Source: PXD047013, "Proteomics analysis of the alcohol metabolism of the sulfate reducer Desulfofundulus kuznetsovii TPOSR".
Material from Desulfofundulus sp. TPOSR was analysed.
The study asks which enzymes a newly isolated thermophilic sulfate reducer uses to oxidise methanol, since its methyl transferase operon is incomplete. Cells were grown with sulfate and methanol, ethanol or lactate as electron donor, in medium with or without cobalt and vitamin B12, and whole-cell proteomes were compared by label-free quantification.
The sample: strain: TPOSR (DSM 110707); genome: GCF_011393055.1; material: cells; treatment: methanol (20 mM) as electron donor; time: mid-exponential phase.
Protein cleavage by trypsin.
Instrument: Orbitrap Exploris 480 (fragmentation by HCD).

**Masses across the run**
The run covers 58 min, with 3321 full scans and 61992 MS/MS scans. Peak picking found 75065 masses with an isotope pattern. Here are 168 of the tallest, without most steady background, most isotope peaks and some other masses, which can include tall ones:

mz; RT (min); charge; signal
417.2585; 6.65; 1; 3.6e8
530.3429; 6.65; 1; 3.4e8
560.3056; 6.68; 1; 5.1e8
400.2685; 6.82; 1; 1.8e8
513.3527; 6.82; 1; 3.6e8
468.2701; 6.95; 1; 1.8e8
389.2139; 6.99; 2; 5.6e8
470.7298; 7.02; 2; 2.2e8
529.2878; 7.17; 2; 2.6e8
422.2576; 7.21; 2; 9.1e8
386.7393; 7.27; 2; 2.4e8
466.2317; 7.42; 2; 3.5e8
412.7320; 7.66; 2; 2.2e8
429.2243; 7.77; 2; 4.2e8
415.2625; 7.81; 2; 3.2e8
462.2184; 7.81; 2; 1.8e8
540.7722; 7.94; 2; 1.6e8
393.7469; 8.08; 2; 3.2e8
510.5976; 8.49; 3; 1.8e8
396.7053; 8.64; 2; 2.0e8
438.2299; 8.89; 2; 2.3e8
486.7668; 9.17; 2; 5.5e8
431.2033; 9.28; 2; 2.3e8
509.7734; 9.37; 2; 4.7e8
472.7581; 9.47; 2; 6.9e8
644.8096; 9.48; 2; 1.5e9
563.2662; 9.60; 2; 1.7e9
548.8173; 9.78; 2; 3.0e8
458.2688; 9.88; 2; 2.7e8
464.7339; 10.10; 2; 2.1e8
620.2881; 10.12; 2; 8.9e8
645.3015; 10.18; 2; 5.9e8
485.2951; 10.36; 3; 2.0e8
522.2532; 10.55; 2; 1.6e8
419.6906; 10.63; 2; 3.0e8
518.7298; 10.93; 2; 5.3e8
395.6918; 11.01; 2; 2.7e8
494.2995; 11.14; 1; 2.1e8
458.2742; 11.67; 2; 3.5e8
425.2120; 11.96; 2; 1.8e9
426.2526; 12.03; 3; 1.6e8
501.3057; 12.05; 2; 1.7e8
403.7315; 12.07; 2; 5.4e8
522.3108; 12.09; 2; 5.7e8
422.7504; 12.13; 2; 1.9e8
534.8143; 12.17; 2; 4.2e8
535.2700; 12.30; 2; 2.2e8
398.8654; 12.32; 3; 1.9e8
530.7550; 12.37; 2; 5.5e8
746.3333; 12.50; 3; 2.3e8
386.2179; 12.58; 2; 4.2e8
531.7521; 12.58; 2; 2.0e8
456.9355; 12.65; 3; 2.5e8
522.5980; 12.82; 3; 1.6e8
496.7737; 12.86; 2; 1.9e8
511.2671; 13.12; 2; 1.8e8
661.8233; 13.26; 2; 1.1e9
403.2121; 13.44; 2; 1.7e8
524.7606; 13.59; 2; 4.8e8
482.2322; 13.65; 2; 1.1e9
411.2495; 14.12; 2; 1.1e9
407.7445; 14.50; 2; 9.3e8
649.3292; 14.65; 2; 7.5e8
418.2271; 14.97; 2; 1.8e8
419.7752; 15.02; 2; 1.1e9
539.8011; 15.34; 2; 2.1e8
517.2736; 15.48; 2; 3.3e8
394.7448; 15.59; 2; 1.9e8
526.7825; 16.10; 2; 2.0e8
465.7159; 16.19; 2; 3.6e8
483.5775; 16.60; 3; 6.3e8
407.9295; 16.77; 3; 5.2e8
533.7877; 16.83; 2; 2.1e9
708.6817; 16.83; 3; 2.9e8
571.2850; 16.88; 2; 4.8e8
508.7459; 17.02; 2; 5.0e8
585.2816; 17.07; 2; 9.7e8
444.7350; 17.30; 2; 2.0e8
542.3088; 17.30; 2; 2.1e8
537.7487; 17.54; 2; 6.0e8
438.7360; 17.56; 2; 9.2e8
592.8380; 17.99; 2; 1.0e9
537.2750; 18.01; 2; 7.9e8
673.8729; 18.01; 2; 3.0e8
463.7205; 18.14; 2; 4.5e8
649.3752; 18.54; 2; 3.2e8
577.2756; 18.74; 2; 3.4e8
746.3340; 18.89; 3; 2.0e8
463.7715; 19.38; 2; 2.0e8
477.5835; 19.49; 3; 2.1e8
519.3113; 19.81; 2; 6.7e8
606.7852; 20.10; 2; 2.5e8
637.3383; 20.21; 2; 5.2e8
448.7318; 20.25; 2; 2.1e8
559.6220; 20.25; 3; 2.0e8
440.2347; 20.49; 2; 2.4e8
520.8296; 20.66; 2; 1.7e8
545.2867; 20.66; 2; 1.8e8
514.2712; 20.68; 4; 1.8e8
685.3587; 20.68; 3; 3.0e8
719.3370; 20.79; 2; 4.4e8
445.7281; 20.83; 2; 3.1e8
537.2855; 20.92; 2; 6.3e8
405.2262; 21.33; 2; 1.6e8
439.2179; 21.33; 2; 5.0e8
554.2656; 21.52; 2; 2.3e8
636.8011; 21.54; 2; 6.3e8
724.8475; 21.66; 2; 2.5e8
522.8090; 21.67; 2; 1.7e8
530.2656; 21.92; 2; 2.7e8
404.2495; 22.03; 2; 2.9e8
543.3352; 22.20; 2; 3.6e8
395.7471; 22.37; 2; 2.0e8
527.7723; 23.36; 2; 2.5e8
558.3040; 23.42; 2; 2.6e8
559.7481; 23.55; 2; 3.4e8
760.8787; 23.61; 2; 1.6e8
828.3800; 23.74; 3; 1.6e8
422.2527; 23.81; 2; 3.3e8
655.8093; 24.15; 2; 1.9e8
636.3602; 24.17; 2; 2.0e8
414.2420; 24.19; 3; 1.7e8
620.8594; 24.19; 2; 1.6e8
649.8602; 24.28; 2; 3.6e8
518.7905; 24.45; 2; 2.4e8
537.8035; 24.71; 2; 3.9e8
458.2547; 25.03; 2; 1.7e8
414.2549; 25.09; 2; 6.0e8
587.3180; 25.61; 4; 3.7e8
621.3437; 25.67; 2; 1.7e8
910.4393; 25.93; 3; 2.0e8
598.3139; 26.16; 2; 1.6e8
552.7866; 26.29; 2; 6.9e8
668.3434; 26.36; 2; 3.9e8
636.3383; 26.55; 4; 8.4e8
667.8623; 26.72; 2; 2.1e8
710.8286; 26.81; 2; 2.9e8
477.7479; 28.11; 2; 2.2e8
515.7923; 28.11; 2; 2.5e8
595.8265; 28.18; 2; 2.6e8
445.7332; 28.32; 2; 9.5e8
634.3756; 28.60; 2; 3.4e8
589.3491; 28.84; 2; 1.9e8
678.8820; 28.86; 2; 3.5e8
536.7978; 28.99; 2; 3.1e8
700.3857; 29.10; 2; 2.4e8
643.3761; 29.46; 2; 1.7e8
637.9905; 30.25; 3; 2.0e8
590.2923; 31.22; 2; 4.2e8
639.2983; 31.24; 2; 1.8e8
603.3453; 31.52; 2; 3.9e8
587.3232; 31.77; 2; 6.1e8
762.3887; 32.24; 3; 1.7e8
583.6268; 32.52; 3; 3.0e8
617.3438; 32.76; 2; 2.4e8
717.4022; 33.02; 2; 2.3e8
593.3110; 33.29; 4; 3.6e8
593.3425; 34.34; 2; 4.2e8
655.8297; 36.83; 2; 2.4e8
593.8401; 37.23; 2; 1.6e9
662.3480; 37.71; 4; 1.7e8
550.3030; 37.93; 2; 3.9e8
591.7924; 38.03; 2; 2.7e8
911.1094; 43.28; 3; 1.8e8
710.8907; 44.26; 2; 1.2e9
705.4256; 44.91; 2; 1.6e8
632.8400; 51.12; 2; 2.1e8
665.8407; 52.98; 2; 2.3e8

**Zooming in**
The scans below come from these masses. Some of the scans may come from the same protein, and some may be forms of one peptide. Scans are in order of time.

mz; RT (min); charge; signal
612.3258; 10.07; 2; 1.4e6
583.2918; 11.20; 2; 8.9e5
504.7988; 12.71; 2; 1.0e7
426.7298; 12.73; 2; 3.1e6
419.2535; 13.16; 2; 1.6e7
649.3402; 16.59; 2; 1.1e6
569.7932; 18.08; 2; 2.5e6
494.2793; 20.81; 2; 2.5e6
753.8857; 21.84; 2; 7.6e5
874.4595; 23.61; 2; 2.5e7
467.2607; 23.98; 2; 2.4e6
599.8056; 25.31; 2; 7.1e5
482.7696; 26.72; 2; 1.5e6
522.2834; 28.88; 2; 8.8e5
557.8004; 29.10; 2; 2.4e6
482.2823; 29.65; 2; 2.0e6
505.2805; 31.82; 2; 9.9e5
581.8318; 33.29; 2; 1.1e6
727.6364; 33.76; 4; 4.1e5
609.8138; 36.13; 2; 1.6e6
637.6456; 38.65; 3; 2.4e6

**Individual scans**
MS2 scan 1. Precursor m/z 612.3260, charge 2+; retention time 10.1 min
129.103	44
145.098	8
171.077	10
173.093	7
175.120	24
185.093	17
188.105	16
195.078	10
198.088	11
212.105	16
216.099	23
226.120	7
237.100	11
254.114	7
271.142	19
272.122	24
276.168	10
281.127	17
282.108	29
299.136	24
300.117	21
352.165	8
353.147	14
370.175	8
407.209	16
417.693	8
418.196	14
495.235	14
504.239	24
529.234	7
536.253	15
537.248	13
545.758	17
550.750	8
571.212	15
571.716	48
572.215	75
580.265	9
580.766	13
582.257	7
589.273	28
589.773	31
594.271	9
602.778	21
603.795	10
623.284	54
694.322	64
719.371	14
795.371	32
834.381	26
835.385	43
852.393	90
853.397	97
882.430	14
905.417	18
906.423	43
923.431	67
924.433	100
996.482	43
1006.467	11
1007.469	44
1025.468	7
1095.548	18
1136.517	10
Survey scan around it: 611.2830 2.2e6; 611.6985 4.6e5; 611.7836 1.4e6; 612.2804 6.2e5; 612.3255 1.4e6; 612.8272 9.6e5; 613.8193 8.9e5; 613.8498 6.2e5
Assigned peaks:
mz,ion
996.482,y_8
175.120,y_1
1095.548,y_9
719.371,y_6
882.430,y_7
276.168,y_2
Candidate: KVNYTVENTR
Probability: 0.90
From: DNA-directed RNA polymerase subunit alpha (rpoA, A0A1M6GAI9, Desulfofundulus thermosubterraneus)

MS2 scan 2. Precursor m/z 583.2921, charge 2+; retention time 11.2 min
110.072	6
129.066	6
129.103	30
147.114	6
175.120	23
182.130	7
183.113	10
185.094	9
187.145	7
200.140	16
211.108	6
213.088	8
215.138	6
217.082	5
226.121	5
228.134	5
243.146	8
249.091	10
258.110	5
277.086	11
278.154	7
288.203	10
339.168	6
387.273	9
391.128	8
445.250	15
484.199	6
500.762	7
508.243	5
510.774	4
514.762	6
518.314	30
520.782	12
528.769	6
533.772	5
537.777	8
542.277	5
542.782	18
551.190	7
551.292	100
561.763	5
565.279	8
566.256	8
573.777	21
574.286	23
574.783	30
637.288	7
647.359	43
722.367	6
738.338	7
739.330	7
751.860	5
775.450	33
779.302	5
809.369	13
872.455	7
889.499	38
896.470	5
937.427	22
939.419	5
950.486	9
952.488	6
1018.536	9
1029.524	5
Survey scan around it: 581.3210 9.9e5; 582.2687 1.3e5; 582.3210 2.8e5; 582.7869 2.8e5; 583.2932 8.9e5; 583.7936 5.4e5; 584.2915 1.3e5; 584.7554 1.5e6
Assigned peaks:
mz,ion
551.292,precursor-CH4SO++
647.359,y_5
889.499,y_7
775.450,y_6
518.314,y_4
574.783,precursor-NH3++
175.120,y_1
574.286,precursor-H2O++
445.250,y_7++
277.086,b_2
288.203,y_2
249.091,a_2
1018.536,y_8
387.273,y_3
391.128,b_3
213.088,b_2-CH4SO
500.762,y_8-H2O++
872.455,y_7-NH3
779.302,b_6
Candidate: M(+15.99)ENKEMVIR
Probability: 0.99
From: Uncharacterized conserved protein YloU, alkaline shock protein (Asp23) family (SAMN02745219_01777, A0A1M6GLP0, Desulfofundulus thermosubterraneus)

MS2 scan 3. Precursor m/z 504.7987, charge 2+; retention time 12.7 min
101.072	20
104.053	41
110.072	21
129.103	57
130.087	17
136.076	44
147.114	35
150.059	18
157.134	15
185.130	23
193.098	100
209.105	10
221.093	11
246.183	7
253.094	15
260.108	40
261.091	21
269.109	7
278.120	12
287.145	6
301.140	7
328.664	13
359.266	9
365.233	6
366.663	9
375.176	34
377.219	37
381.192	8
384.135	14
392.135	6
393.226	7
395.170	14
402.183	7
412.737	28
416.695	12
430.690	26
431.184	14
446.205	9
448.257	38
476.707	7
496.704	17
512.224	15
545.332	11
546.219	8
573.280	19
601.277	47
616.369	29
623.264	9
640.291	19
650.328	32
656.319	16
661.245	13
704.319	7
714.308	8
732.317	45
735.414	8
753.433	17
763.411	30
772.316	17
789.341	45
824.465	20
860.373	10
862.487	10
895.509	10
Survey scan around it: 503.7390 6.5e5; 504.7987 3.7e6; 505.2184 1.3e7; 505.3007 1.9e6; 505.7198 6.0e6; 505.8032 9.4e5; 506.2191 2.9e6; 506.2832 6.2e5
Assigned peaks:
mz,ion
129.103,y_1-H2O
448.257,y_9++
377.219,y_7++
147.114,y_1
650.328,b_7
763.411,b_8
616.369,y_6
412.737,y_8++
185.130,b_2
110.072,imm(H)
824.465,y_8
753.433,y_7
130.087,y_1-NH3
157.134,a_2
395.170,int. HAAD
545.332,y_5
862.487,b_9
895.509,y_9
359.266,y_3
735.414,y_7-H2O
393.226,b_4
246.183,y_2
365.233,a_4
Candidate: IAAHAADLVK
Probability: 0.99
From: Phosphomethylpyrimidine synthase (thiC, A0A1M6JLY2, Desulfofundulus thermosubterraneus)

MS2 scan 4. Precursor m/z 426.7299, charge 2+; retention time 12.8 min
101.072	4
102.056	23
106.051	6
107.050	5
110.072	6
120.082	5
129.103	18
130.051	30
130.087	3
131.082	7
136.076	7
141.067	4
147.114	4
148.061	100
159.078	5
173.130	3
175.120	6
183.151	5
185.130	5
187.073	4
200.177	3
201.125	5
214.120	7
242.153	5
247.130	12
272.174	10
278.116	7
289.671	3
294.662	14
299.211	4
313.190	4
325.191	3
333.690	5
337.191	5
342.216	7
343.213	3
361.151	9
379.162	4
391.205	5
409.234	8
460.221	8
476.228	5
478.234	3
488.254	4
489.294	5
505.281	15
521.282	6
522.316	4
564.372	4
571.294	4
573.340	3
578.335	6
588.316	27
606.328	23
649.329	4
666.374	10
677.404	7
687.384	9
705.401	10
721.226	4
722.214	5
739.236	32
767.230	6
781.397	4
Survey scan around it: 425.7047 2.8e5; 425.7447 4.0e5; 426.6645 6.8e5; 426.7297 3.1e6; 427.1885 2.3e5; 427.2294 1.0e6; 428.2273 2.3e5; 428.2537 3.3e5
Assigned peaks:
mz,ion
148.061,y_1
130.051,y_1-H2O
588.316,b_5-H2O
606.328,b_5
102.056,imm(E)
505.281,b_4
294.662,b_5-H2O++
247.130,y_2
705.401,b_6
361.151,int. NYT-H2O
687.384,b_6-H2O
342.216,b_3
677.404,a_6
214.120,int. VN
278.116,int. NY
136.076,imm(Y)
578.335,a_5
201.125,int. TV
379.162,int. NYT
488.254,b_4-NH3
478.234,int. VNYT
200.177,a_2
325.191,b_3-NH3
173.130,int. TV-CO
Candidate: KVNYTVE
Probability: 0.90
From: DNA-directed RNA polymerase subunit alpha (rpoA, A0A1M6GAI9, Desulfofundulus thermosubterraneus)

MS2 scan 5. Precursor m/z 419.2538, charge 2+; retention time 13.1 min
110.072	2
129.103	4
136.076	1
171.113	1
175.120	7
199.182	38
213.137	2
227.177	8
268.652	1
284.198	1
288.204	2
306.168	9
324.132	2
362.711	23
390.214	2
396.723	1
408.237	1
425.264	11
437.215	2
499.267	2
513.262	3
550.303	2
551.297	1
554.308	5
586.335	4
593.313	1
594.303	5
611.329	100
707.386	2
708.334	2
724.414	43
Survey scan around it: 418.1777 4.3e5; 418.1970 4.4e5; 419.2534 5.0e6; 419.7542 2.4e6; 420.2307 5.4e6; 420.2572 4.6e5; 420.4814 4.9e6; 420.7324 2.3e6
Assigned peaks:
mz,ion
611.329,y_5
724.414,y_6
199.182,a_2
362.711,y_6++
425.264,y_3
306.168,y_5++
227.177,b_2
175.120,y_1
594.303,y_5-NH3
554.308,y_4
324.132,int. GEH
707.386,y_6-NH3
437.215,int. LGEH
288.204,y_2
110.072,imm(H)
550.303,b_5
284.198,b_3
593.313,y_5-H2O
408.237,y_3-NH3
171.113,int. LG
268.652,y_4-H2O++
Candidate: ILGEHLR
Probability: 0.99
From: DNA-directed RNA polymerase subunit alpha (rpoA, A0A1M6GAI9, Desulfofundulus thermosubterraneus)

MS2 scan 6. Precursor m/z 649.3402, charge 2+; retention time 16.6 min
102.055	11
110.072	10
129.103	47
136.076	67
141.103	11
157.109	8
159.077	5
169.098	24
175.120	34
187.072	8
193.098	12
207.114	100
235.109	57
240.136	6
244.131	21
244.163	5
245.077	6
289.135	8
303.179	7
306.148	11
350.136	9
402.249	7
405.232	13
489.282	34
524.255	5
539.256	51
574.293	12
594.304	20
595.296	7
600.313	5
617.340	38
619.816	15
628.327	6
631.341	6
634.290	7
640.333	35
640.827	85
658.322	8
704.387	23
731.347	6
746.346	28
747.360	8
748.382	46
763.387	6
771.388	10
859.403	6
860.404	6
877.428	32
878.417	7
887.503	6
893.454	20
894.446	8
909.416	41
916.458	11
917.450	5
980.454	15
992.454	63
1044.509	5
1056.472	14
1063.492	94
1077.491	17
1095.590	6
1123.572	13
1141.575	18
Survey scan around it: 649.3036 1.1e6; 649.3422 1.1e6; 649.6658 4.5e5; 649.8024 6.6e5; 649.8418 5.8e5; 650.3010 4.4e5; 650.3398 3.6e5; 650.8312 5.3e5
Assigned peaks:
mz,ion
640.827,precursor-NH3++
640.333,precursor-H2O++
175.120,y_1
704.387,y_6
594.304,b_5
893.454,b_8
1141.575,y_10
405.232,y_3
1123.572,b_10
916.458,y_8
102.055,imm(E)
289.135,y_2-NH3
157.109,y_1-H2O
1044.509,y_9
Candidate: RPQPDVAEVMR
Probability: 0.99
From: Anti-sigma factor antagonist (SAMN02745219_03303, A0A1M6M1U2, Desulfofundulus thermosubterraneus)

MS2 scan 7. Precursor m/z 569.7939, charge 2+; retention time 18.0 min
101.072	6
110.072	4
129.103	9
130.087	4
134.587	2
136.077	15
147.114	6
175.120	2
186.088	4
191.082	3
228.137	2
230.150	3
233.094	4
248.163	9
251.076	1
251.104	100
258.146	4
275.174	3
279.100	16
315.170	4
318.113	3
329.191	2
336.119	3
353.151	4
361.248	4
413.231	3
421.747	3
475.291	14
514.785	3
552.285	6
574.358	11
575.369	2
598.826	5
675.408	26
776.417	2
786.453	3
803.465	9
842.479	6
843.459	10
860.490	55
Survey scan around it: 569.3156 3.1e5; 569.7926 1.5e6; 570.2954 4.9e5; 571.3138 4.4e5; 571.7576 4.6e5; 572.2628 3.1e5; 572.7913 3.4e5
Assigned peaks:
mz,ion
251.104,a_2
860.490,y_8
675.408,y_6
279.100,b_2
136.077,imm(Y)
475.291,y_4
574.358,y_5
843.459,y_8-NH3
129.103,y_1-H2O
248.163,y_2
803.465,y_7
101.072,imm(Q)
147.114,y_1
842.479,y_8-H2O
315.170,int. TVN
361.248,y_3
186.088,int. GQ
130.087,y_1-NH3
336.119,b_3
421.747,y_8-H2O++
786.453,y_7-NH3
318.113,b_3-H2O
230.150,y_2-H2O
228.137,int. NL
Candidate: DYGQTVNLTK
Probability: 0.99
From: Metallo-beta-lactamase family protein (SAMN02745219_00658, A0A1M6CFG6, Desulfofundulus thermosubterraneus)

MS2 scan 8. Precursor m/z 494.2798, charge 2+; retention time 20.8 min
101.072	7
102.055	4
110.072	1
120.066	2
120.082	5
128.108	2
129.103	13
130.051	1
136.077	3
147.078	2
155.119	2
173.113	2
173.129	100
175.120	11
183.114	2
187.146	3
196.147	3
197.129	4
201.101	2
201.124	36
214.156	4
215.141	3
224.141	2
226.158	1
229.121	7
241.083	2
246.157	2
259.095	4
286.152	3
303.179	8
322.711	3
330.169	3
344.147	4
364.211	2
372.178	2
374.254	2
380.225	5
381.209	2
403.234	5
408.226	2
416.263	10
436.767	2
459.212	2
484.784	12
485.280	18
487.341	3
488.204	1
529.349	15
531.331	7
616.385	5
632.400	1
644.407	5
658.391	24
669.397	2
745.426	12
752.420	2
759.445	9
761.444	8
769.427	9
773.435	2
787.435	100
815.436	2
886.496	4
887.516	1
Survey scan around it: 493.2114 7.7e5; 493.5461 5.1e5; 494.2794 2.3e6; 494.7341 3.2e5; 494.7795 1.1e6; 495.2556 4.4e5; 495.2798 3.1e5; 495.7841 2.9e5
Assigned peaks:
mz,ion
787.435,y_6
173.129,a_2
201.124,b_2
658.391,y_5
485.280,precursor-H2O++
529.349,y_4
175.120,y_1
416.263,y_3
769.427,y_6-H2O
303.179,y_2
229.121,int. VE
101.072,imm(Q)
102.055,imm(E)
886.496,y_7
259.095,int. EE
286.152,y_2-NH3
330.169,b_3
241.083,int. EE-H2O
372.178,int. EEL
183.114,b_2-H2O
459.212,b_4
Candidate: TVEELIQR
Probability: 0.99
From: DNA-directed RNA polymerase subunit alpha (rpoA, A0A1M6GAI9, Desulfofundulus thermosubterraneus)

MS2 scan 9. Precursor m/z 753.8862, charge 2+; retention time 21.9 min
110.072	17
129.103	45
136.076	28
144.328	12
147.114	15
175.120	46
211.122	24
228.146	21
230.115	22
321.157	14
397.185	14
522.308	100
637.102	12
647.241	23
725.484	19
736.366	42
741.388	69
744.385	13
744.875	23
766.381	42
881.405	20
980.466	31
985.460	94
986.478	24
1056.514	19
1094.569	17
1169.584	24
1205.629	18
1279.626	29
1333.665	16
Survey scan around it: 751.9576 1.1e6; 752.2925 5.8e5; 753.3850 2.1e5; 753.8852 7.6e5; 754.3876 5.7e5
Assigned peaks:
mz,ion
522.308,y_4
985.460,b_9
741.388,b_7
175.120,y_1
766.381,y_6
980.466,y_8
1279.626,y_11
136.076,imm(Y)
1169.584,b_11
211.122,b_2-NH3
744.875,precursor-H2O++
228.146,b_2
881.405,y_7
1056.514,b_10
321.157,y_2-NH3
397.185,b_4-NH3
Candidate: ARGELVDEDALYR
Probability: 0.99
From: D-3-phosphoglycerate dehydrogenase (SAMN02745219_01654, A0A1M6G6Z9, Desulfofundulus thermosubterraneus)

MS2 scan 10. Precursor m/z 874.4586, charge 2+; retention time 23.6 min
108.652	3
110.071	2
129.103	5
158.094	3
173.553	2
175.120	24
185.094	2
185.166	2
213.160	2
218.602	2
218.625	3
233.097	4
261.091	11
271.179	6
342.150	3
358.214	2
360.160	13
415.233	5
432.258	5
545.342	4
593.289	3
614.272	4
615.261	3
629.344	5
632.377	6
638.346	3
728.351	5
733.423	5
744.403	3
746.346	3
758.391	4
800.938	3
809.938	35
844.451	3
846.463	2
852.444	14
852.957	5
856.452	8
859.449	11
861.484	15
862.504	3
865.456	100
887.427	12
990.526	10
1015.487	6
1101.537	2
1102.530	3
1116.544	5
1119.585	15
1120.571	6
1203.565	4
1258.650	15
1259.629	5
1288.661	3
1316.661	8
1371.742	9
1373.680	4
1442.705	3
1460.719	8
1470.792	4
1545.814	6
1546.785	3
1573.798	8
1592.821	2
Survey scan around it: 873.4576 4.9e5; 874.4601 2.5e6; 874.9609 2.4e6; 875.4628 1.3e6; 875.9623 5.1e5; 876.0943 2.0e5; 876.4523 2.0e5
Assigned peaks:
mz,ion
865.456,precursor-H2O++
809.938,y_14++
175.120,y_1
1258.650,y_11-NH3
861.484,y_8
360.160,b_3
887.427,b_7
261.091,b_2
990.526,y_9
1371.742,y_12-NH3
1316.661,b_11
1460.719,b_13
1573.798,b_14
632.377,y_6
271.179,y_2-NH3
1015.487,b_8
1116.544,b_9
415.233,y_4-NH3
432.258,y_4
629.344,b_5
733.423,y_7
233.097,a_2
758.391,b_6
1203.565,b_10
545.342,y_5
1470.792,y_13-NH3
1373.680,b_12
844.451,y_8-NH3
593.289,b_10-H2O++
158.094,y_1-NH3
800.938,y_14-H2O++
342.150,b_3-H2O
1442.705,b_13-H2O
638.346,y_11++
1288.661,a_11
358.214,y_3-NH3
185.166,int. VI-CO
213.160,int. VI
Candidate: EMVIREEQTSLGSIR
Probability: 0.99
From: Uncharacterized conserved protein YloU, alkaline shock protein (Asp23) family (SAMN02745219_01777, A0A1M6GLP0, Desulfofundulus thermosubterraneus)

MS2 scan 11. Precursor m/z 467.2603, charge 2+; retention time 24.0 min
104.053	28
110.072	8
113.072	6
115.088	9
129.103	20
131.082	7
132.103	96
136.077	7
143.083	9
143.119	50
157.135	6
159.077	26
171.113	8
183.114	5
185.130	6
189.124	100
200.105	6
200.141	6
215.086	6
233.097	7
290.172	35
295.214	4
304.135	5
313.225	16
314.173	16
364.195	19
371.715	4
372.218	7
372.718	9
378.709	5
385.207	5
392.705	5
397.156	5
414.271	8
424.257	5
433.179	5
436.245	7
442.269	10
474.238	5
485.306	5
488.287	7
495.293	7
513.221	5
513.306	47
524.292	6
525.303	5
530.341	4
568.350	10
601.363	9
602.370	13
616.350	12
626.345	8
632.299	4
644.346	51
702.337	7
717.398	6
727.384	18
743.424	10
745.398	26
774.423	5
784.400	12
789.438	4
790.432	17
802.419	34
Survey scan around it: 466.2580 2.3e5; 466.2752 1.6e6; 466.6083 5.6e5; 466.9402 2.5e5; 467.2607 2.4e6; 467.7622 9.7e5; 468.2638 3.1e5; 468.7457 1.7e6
Assigned peaks:
mz,ion
189.124,y_2
132.103,y_1
644.346,b_6
513.306,b_5
290.172,y_3
802.419,b_8
104.053,imm(M)
159.077,int. TG
745.398,b_7
364.195,b_7-H2O++
727.384,b_7-H2O
314.173,int. AIE
313.225,b_3
784.400,b_8-H2O
616.350,a_6
442.269,b_4
171.113,y_2-H2O
414.271,a_4
233.097,int. MT
495.293,b_5-H2O
131.082,int. TG-CO
185.130,int. AI
717.398,a_7
200.141,b_2
157.135,int. AI-CO
215.086,int. MT-H2O
424.257,b_4-H2O
774.423,a_8
183.114,b_2-NH3
304.135,int. AMT
474.238,y_5-H2O
433.179,int. EAMT
392.705,b_8-H2O++
295.214,b_3-H2O
Candidate: KAIEAMTGL
Probability: 0.99
From: Uncharacterized conserved protein YloU, alkaline shock protein (Asp23) family (SAMN02745219_01777, A0A1M6GLP0, Desulfofundulus thermosubterraneus)

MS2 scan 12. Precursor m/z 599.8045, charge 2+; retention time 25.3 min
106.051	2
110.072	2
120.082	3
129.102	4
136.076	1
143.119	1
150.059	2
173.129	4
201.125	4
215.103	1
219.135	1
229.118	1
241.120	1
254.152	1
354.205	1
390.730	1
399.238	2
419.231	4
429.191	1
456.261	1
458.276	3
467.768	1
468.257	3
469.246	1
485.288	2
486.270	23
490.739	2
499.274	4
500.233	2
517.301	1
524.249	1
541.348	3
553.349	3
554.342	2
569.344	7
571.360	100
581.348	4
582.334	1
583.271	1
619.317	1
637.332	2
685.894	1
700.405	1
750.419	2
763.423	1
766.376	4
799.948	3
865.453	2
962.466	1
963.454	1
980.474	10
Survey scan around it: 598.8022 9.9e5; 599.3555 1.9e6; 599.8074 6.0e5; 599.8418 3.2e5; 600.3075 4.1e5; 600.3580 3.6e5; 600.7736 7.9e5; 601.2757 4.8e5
Assigned peaks:
mz,ion
980.474,b_9
766.376,b_7
129.102,a_2
201.125,y_2-H2O
110.072,imm(H)
865.453,b_8
490.739,b_9++
637.332,b_6
106.051,y_1
962.466,b_9-H2O
219.135,y_2
619.317,b_6-H2O
524.249,b_5
Candidate: VGEHTLEVDLS
Probability: 0.99
From: Anti-sigma factor antagonist (SAMN02745219_03303, A0A1M6M1U2, Desulfofundulus thermosubterraneus)

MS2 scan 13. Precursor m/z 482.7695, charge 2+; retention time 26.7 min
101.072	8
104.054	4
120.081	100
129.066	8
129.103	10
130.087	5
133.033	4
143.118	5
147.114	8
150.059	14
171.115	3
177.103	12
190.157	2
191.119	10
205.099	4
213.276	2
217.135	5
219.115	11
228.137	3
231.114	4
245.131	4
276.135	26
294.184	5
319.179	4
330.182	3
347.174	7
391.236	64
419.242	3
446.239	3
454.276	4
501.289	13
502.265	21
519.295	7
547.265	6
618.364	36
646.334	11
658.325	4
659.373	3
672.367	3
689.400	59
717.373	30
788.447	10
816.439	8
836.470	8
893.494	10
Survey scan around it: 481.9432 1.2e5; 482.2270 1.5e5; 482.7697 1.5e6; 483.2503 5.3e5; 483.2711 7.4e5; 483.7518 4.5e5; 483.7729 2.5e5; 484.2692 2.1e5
Assigned peaks:
mz,ion
120.081,imm(F)
391.236,y_3
689.400,y_6
618.364,y_5
276.135,b_3
502.265,y_4-NH3
177.103,int. GF-CO
219.115,int. FA
893.494,y_8
191.119,int. FA-CO
129.103,y_1-H2O
101.072,a_2
129.066,b_2
147.114,y_1
836.470,y_7
519.295,y_4
347.174,b_4
217.135,int. PF-CO
143.118,int. AV-CO
294.184,y_2
130.087,y_1-NH3
319.179,a_4
205.099,int. GF
245.131,int. PF
228.137,int. VQ
446.239,b_5
171.115,int. AV
Candidate: AGFAVQPFK
Probability: 0.99
From: Cobyrinate a,c-diamide synthase (cbiA, A0A1M6B9Z2, Desulfofundulus thermosubterraneus)

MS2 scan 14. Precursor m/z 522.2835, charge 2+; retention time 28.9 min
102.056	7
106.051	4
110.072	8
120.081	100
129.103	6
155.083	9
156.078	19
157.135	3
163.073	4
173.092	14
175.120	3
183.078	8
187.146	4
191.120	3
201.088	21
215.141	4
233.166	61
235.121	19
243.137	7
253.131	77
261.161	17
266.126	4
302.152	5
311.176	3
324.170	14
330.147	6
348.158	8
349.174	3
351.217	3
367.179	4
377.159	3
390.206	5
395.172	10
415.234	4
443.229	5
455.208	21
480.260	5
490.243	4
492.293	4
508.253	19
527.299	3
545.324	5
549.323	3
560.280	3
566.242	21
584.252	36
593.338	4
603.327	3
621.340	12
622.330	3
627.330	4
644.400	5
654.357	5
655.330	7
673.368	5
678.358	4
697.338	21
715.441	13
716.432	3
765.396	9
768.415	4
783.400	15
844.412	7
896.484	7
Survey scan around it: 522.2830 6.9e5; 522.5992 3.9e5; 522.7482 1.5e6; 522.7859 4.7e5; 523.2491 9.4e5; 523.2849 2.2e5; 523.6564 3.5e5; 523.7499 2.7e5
Assigned peaks:
mz,ion
120.081,imm(F)
233.166,a_2
261.161,b_2
783.400,y_8
395.172,int. EAGH
765.396,y_8-H2O
110.072,imm(H)
655.330,b_6
102.056,imm(E)
896.484,y_9
654.357,y_7
390.206,b_3
443.229,b_4-H2O
266.126,int. AGH
768.415,b_7
163.073,y_2
106.051,y_1
627.330,a_6
Candidate: FLEAGHILGS
Probability: 0.90
From: Metallo-beta-lactamase family protein (SAMN02745219_00658, A0A1M6CFG6, Desulfofundulus thermosubterraneus)

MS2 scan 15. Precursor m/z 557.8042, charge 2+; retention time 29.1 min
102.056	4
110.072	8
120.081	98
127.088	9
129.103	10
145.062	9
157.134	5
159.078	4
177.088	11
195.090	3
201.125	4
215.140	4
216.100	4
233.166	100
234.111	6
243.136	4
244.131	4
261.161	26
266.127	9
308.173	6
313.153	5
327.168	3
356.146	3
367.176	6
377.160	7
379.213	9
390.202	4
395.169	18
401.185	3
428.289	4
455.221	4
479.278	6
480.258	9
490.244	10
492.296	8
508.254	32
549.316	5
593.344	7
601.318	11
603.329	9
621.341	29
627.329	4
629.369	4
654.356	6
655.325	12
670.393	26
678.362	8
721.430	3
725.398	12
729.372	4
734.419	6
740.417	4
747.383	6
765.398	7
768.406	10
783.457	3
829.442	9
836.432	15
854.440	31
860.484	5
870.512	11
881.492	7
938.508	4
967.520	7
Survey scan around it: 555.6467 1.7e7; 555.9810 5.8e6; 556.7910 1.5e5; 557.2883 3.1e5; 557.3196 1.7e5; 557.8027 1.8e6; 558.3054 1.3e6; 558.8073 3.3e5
Relative to scan 14, this peptide measures about 71.04 Da heavier. Shared peaks include that scan's b_2, b_3, b_6 and b_7. Shifted by that mass: scan 14's y_1 to 177.088 (y_2 here), y_2 to 234.111 (y_3 here), y_7 to 725.398 (y_8 here), y_8 to 854.440 (y_9 here), y_9 to 967.520 (y_10 here).
Assigned peaks:
mz,ion
233.166,a_2
120.081,imm(F)
854.440,y_9
261.161,b_2
395.169,int. EAGH
836.432,y_9-H2O
655.325,b_6
725.398,y_8
177.088,y_2
768.406,b_7
145.062,int. GS
379.213,int. AGHI
266.127,int. AGH
110.072,imm(H)
881.492,b_8
967.520,y_10
654.356,y_7
234.111,y_3
308.173,int. GHI
390.202,b_3
215.140,int. LE-CO
627.329,a_6
159.078,y_2-H2O
216.100,y_3-H2O
102.056,imm(E)
938.508,b_9
243.136,int. LE
740.417,a_7
195.090,int. GH
Candidate: FLEAGHILGSA
Probability: 0.99
From: Metallo-beta-lactamase family protein (SAMN02745219_00658, A0A1M6CFG6, Desulfofundulus thermosubterraneus)

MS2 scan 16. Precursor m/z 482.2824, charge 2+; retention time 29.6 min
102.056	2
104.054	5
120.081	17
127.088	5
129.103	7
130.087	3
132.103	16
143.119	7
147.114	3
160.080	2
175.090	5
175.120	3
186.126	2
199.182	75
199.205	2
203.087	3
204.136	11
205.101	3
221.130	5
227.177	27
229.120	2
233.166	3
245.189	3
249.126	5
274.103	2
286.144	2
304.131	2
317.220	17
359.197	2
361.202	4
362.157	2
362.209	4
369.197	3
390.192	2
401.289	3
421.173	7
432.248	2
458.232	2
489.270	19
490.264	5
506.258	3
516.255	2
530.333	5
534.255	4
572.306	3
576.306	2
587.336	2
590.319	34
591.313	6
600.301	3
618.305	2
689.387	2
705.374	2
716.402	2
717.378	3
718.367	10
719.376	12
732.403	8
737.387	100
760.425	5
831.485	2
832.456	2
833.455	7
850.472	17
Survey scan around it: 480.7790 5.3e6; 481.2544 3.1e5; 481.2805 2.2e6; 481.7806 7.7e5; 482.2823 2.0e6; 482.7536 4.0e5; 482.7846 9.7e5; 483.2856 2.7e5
Assigned peaks:
mz,ion
737.387,y_7
199.182,a_2
590.319,y_6
227.177,b_2
489.270,y_5
120.081,imm(F)
850.472,y_8
317.220,y_3
719.376,y_7-H2O
204.136,y_2
421.173,int. FTGD
129.103,y_1-H2O
760.425,b_7
221.130,int. FT-CO
249.126,int. FT
362.209,int. LFT
572.306,y_6-H2O
147.114,y_1
369.197,y_7++
130.087,y_1-NH3
274.103,int. TGD
432.248,y_4
186.126,y_2-H2O
832.456,y_8-H2O
286.144,int. GDL
229.120,int. DL
Candidate: LLFTGDLGK
Probability: 0.99
From: Metallo-beta-lactamase family protein (SAMN02745219_00658, A0A1M6CFG6, Desulfofundulus thermosubterraneus)

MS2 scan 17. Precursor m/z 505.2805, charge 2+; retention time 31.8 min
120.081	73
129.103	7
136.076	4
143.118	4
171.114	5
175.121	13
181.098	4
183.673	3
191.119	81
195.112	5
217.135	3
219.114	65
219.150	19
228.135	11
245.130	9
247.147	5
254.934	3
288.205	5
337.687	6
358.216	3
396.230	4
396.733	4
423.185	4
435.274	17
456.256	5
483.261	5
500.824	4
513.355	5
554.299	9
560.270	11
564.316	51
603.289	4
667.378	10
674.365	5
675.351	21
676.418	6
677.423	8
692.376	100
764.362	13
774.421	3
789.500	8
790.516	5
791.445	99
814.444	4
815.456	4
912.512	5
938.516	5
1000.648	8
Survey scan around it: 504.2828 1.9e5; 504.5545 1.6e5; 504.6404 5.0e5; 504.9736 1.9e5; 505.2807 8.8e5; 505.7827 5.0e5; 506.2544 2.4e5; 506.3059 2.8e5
Assigned peaks:
mz,ion
692.376,y_5
791.445,y_6
191.119,a_2
120.081,imm(F)
219.114,b_2
564.316,y_4
675.351,y_5-NH3
219.150,int. FV-CO
435.274,y_3
175.121,y_1
228.135,int. VQ
337.687,y_5-H2O++
938.516,y_7
674.365,y_5-H2O
288.205,y_2
247.147,int. FV
396.230,y_6++
774.421,y_6-NH3
Candidate: AFVQEFLR
Probability: 0.99
From: tRNA nucleotidyltransferase (CCA-adding enzyme) (SAMN02745219_01993, A0A1M6HEQ0, Desulfofundulus thermosubterraneus)

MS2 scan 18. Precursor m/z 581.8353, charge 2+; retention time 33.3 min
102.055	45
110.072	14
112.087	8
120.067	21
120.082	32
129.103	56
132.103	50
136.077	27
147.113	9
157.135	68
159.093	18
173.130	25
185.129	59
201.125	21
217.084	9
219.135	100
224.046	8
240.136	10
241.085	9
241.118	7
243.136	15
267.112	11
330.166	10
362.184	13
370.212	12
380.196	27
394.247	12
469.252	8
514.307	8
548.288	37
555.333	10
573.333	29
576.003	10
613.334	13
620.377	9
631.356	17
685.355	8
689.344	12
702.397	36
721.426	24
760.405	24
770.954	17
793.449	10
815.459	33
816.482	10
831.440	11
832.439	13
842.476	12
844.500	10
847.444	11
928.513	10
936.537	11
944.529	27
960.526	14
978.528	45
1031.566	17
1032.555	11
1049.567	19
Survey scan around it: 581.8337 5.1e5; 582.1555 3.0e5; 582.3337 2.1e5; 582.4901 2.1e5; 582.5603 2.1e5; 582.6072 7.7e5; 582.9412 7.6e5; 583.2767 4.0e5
Assigned peaks:
mz,ion
219.135,y_2
157.135,a_2
185.129,b_2
132.103,y_1
978.528,y_9
102.055,imm(E)
702.397,b_7
120.082,imm(F)
944.529,b_9
201.125,y_2-H2O
1049.567,y_10
1031.566,b_10
243.136,int. LE
960.526,y_9-H2O
370.212,b_4
1032.555,y_10-NH3
555.333,b_6
330.166,y_3-H2O
793.449,y_7
217.084,int. ES
Candidate: LAANKGFLESL
Probability: 0.90
From: Cobyrinate a,c-diamide synthase (cbiA, A0A1M6B9Z2, Desulfofundulus thermosubterraneus)

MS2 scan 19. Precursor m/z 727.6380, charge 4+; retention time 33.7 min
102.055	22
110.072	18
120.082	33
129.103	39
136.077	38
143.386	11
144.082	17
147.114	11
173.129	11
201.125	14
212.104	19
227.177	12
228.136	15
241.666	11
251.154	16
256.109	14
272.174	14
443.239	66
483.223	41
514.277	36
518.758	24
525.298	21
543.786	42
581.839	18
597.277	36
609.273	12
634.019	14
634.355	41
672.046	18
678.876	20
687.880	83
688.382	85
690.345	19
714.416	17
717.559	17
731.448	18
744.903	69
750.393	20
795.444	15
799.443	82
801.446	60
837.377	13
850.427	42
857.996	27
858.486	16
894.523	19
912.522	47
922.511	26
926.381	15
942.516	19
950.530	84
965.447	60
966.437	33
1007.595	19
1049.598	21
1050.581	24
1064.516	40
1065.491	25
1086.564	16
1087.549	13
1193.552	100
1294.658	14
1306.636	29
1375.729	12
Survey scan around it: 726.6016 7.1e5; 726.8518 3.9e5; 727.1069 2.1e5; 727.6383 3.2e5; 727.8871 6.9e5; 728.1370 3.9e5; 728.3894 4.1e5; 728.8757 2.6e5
Assigned peaks:
mz,ion
1193.552,b_11
688.382,y_13++ isotope
687.880,y_13++
799.443,y_8
744.903,y_14++
443.239,y_4
801.446,y_15++
965.447,b_9
912.522,y_9
850.427,b_8
483.223,b_9++
1064.516,b_10
514.277,y_5
597.277,b_11++
1306.636,b_12
857.996,y_16++
922.511,y_17++
102.055,imm(E)
525.298,y_10++
1049.598,y_10
678.876,y_13-H2O++
212.104,int. NP
894.523,y_9-H2O
581.839,y_11++
110.072,imm(H)
251.154,int. IH
228.136,int. LN
227.177,int. II
Candidate: AGDIIHDQDVEILNPDLHIATLAPNGR
Probability: 0.90
From: DNA-directed RNA polymerase subunit alpha (rpoA, A0A1M6GAI9, Desulfofundulus thermosubterraneus)

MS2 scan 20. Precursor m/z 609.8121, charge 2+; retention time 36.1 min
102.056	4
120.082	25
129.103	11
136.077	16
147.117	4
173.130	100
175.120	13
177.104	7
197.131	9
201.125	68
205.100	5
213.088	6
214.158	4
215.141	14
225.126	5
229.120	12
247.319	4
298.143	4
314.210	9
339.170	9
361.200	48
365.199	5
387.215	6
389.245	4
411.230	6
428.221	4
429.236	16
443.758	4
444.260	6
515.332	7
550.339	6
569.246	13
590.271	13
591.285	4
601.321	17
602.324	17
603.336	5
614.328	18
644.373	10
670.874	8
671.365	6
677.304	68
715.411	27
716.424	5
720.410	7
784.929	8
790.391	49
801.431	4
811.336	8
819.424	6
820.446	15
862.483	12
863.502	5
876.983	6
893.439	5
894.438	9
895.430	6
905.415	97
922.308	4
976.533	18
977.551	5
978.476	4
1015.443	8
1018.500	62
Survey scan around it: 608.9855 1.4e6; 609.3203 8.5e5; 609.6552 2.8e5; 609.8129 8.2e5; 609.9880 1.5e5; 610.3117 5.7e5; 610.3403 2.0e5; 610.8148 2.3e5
Assigned peaks:
mz,ion
173.130,a_2
905.415,y_7
677.304,y_5
201.125,b_2
1018.500,y_8
790.391,y_6
361.200,y_2
429.236,b_4
175.120,y_1
590.271,y_4
229.120,int. LD
314.210,b_3
411.230,b_4-H2O
Candidate: SLLDISNDWR
Probability: 0.99
From: Anti-sigma factor antagonist (SAMN02745219_03303, A0A1M6M1U2, Desulfofundulus thermosubterraneus)

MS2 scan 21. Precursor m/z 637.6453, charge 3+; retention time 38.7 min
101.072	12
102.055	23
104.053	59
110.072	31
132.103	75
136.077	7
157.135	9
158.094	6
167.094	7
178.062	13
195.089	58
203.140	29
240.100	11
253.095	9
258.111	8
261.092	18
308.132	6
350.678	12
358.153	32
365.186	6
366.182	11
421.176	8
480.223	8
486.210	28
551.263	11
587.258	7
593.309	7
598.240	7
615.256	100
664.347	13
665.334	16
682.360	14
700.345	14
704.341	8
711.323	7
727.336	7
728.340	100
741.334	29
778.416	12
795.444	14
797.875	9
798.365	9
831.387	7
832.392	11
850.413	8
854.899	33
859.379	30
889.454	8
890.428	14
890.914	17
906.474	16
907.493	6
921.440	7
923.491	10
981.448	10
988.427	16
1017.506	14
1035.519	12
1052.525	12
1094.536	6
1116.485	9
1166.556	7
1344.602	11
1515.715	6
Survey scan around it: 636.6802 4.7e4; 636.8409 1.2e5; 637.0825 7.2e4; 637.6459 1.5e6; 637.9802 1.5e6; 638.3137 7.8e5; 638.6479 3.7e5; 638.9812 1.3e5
Assigned peaks:
mz,ion
615.256,b_5
728.340,b_6
132.103,y_1
104.053,imm(M)
195.089,b_2
854.899,b_14++
358.153,b_3
110.072,imm(H)
859.379,b_7
741.334,b_12++
203.140,y_2
486.210,b_4
102.055,imm(E)
261.092,int. ME
988.427,b_8
906.474,y_8-NH3
665.334,y_6-NH3
700.345,a_6
682.360,y_6
795.444,y_7
664.347,y_6-H2O
101.072,imm(Q)
778.416,y_7-NH3
1035.519,y_9-NH3
366.182,int. LDH
1344.602,b_11
240.100,int. QE-H2O
923.491,y_8
797.875,b_13++
253.095,int. DH
1116.485,b_9
421.176,int. YQE
480.223,int. DHLN
850.413,y_14-NH3++
258.111,int. QE
711.323,b_6-NH3
136.077,imm(Y)
1166.556,y_10-NH3
167.094,a_2
587.258,a_5
831.387,a_7
308.132,b_5++
Candidate: GHYQEIMEQLDHLNAL
Probability: 0.99
From: Metallo-beta-lactamase family protein (SAMN02745219_00658, A0A1M6CFG6, Desulfofundulus thermosubterraneus)

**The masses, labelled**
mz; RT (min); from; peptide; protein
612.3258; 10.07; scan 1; KVNYTVENTR; rpoA
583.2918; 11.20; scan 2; M(+15.99)ENKEMVIR; Uncharacterized conserved protein YloU, alkaline shock protein (Asp23) family (A0A1M6GLP0)
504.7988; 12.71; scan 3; IAAHAADLVK; thiC
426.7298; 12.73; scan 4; KVNYTVE; rpoA
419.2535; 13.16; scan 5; ILGEHLR; rpoA
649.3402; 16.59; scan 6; RPQPDVAEVMR; Anti-sigma factor antagonist (A0A1M6M1U2)
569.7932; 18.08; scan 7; DYGQTVNLTK; Metallo-beta-lactamase family protein (A0A1M6CFG6)
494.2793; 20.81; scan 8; TVEELIQR; rpoA
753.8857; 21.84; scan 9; ARGELVDEDALYR; D-3-phosphoglycerate dehydrogenase (A0A1M6G6Z9)
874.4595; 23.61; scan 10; EMVIREEQTSLGSIR; Uncharacterized conserved protein YloU, alkaline shock protein (Asp23) family (A0A1M6GLP0)
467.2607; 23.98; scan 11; KAIEAMTGL; Uncharacterized conserved protein YloU, alkaline shock protein (Asp23) family (A0A1M6GLP0)
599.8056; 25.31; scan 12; VGEHTLEVDLS; Anti-sigma factor antagonist (A0A1M6M1U2)
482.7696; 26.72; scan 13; AGFAVQPFK; cbiA
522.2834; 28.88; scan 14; FLEAGHILGS; Metallo-beta-lactamase family protein (A0A1M6CFG6)
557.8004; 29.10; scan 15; FLEAGHILGSA; Metallo-beta-lactamase family protein (A0A1M6CFG6)
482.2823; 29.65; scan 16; LLFTGDLGK; Metallo-beta-lactamase family protein (A0A1M6CFG6)
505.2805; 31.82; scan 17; AFVQEFLR; tRNA nucleotidyltransferase (CCA-adding enzyme) (A0A1M6HEQ0)
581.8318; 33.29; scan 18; LAANKGFLESL; cbiA
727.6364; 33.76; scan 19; AGDIIHDQDVEILNPDLHIATLAPNGR; rpoA
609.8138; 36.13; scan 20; SLLDISNDWR; Anti-sigma factor antagonist (A0A1M6M1U2)
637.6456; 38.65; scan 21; GHYQEIMEQLDHLNAL; Metallo-beta-lactamase family protein (A0A1M6CFG6)

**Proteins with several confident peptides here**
- Scans 1, 4, 5, 8 and 19: 5 peptides of DNA-directed RNA polymerase subunit alpha (rpoA, A0A1M6GAI9, Desulfofundulus thermosubterraneus). These scans cover residues 109-135, 175-184, 216-222 and 273-280 of its 315 residues.
- Scans 2, 10 and 11: 3 peptides of Uncharacterized conserved protein YloU, alkaline shock protein (Asp23) family (SAMN02745219_01777, A0A1M6GLP0, Desulfofundulus thermosubterraneus). These scans cover residues 9-27 and 107-115 of its 141 residues.
- Scans 6, 12 and 20: 3 peptides of Anti-sigma factor antagonist (SAMN02745219_03303, A0A1M6M1U2, Desulfofundulus thermosubterraneus). These scans cover residues 36-46, 58-67 and 77-87 of its 106 residues.
- Scans 7, 14, 15, 16 and 21: 5 peptides of Metallo-beta-lactamase family protein (SAMN02745219_00658, A0A1M6CFG6, Desulfofundulus thermosubterraneus). These scans cover residues 142-151, 157-167, 182-190 and 496-511 of its 520 residues.
- Scans 13 and 18: 2 peptides of Cobyrinate a,c-diamide synthase (cbiA, A0A1M6B9Z2, Desulfofundulus thermosubterraneus). These scans cover residues 31-39 and 309-319 of its 465 residues.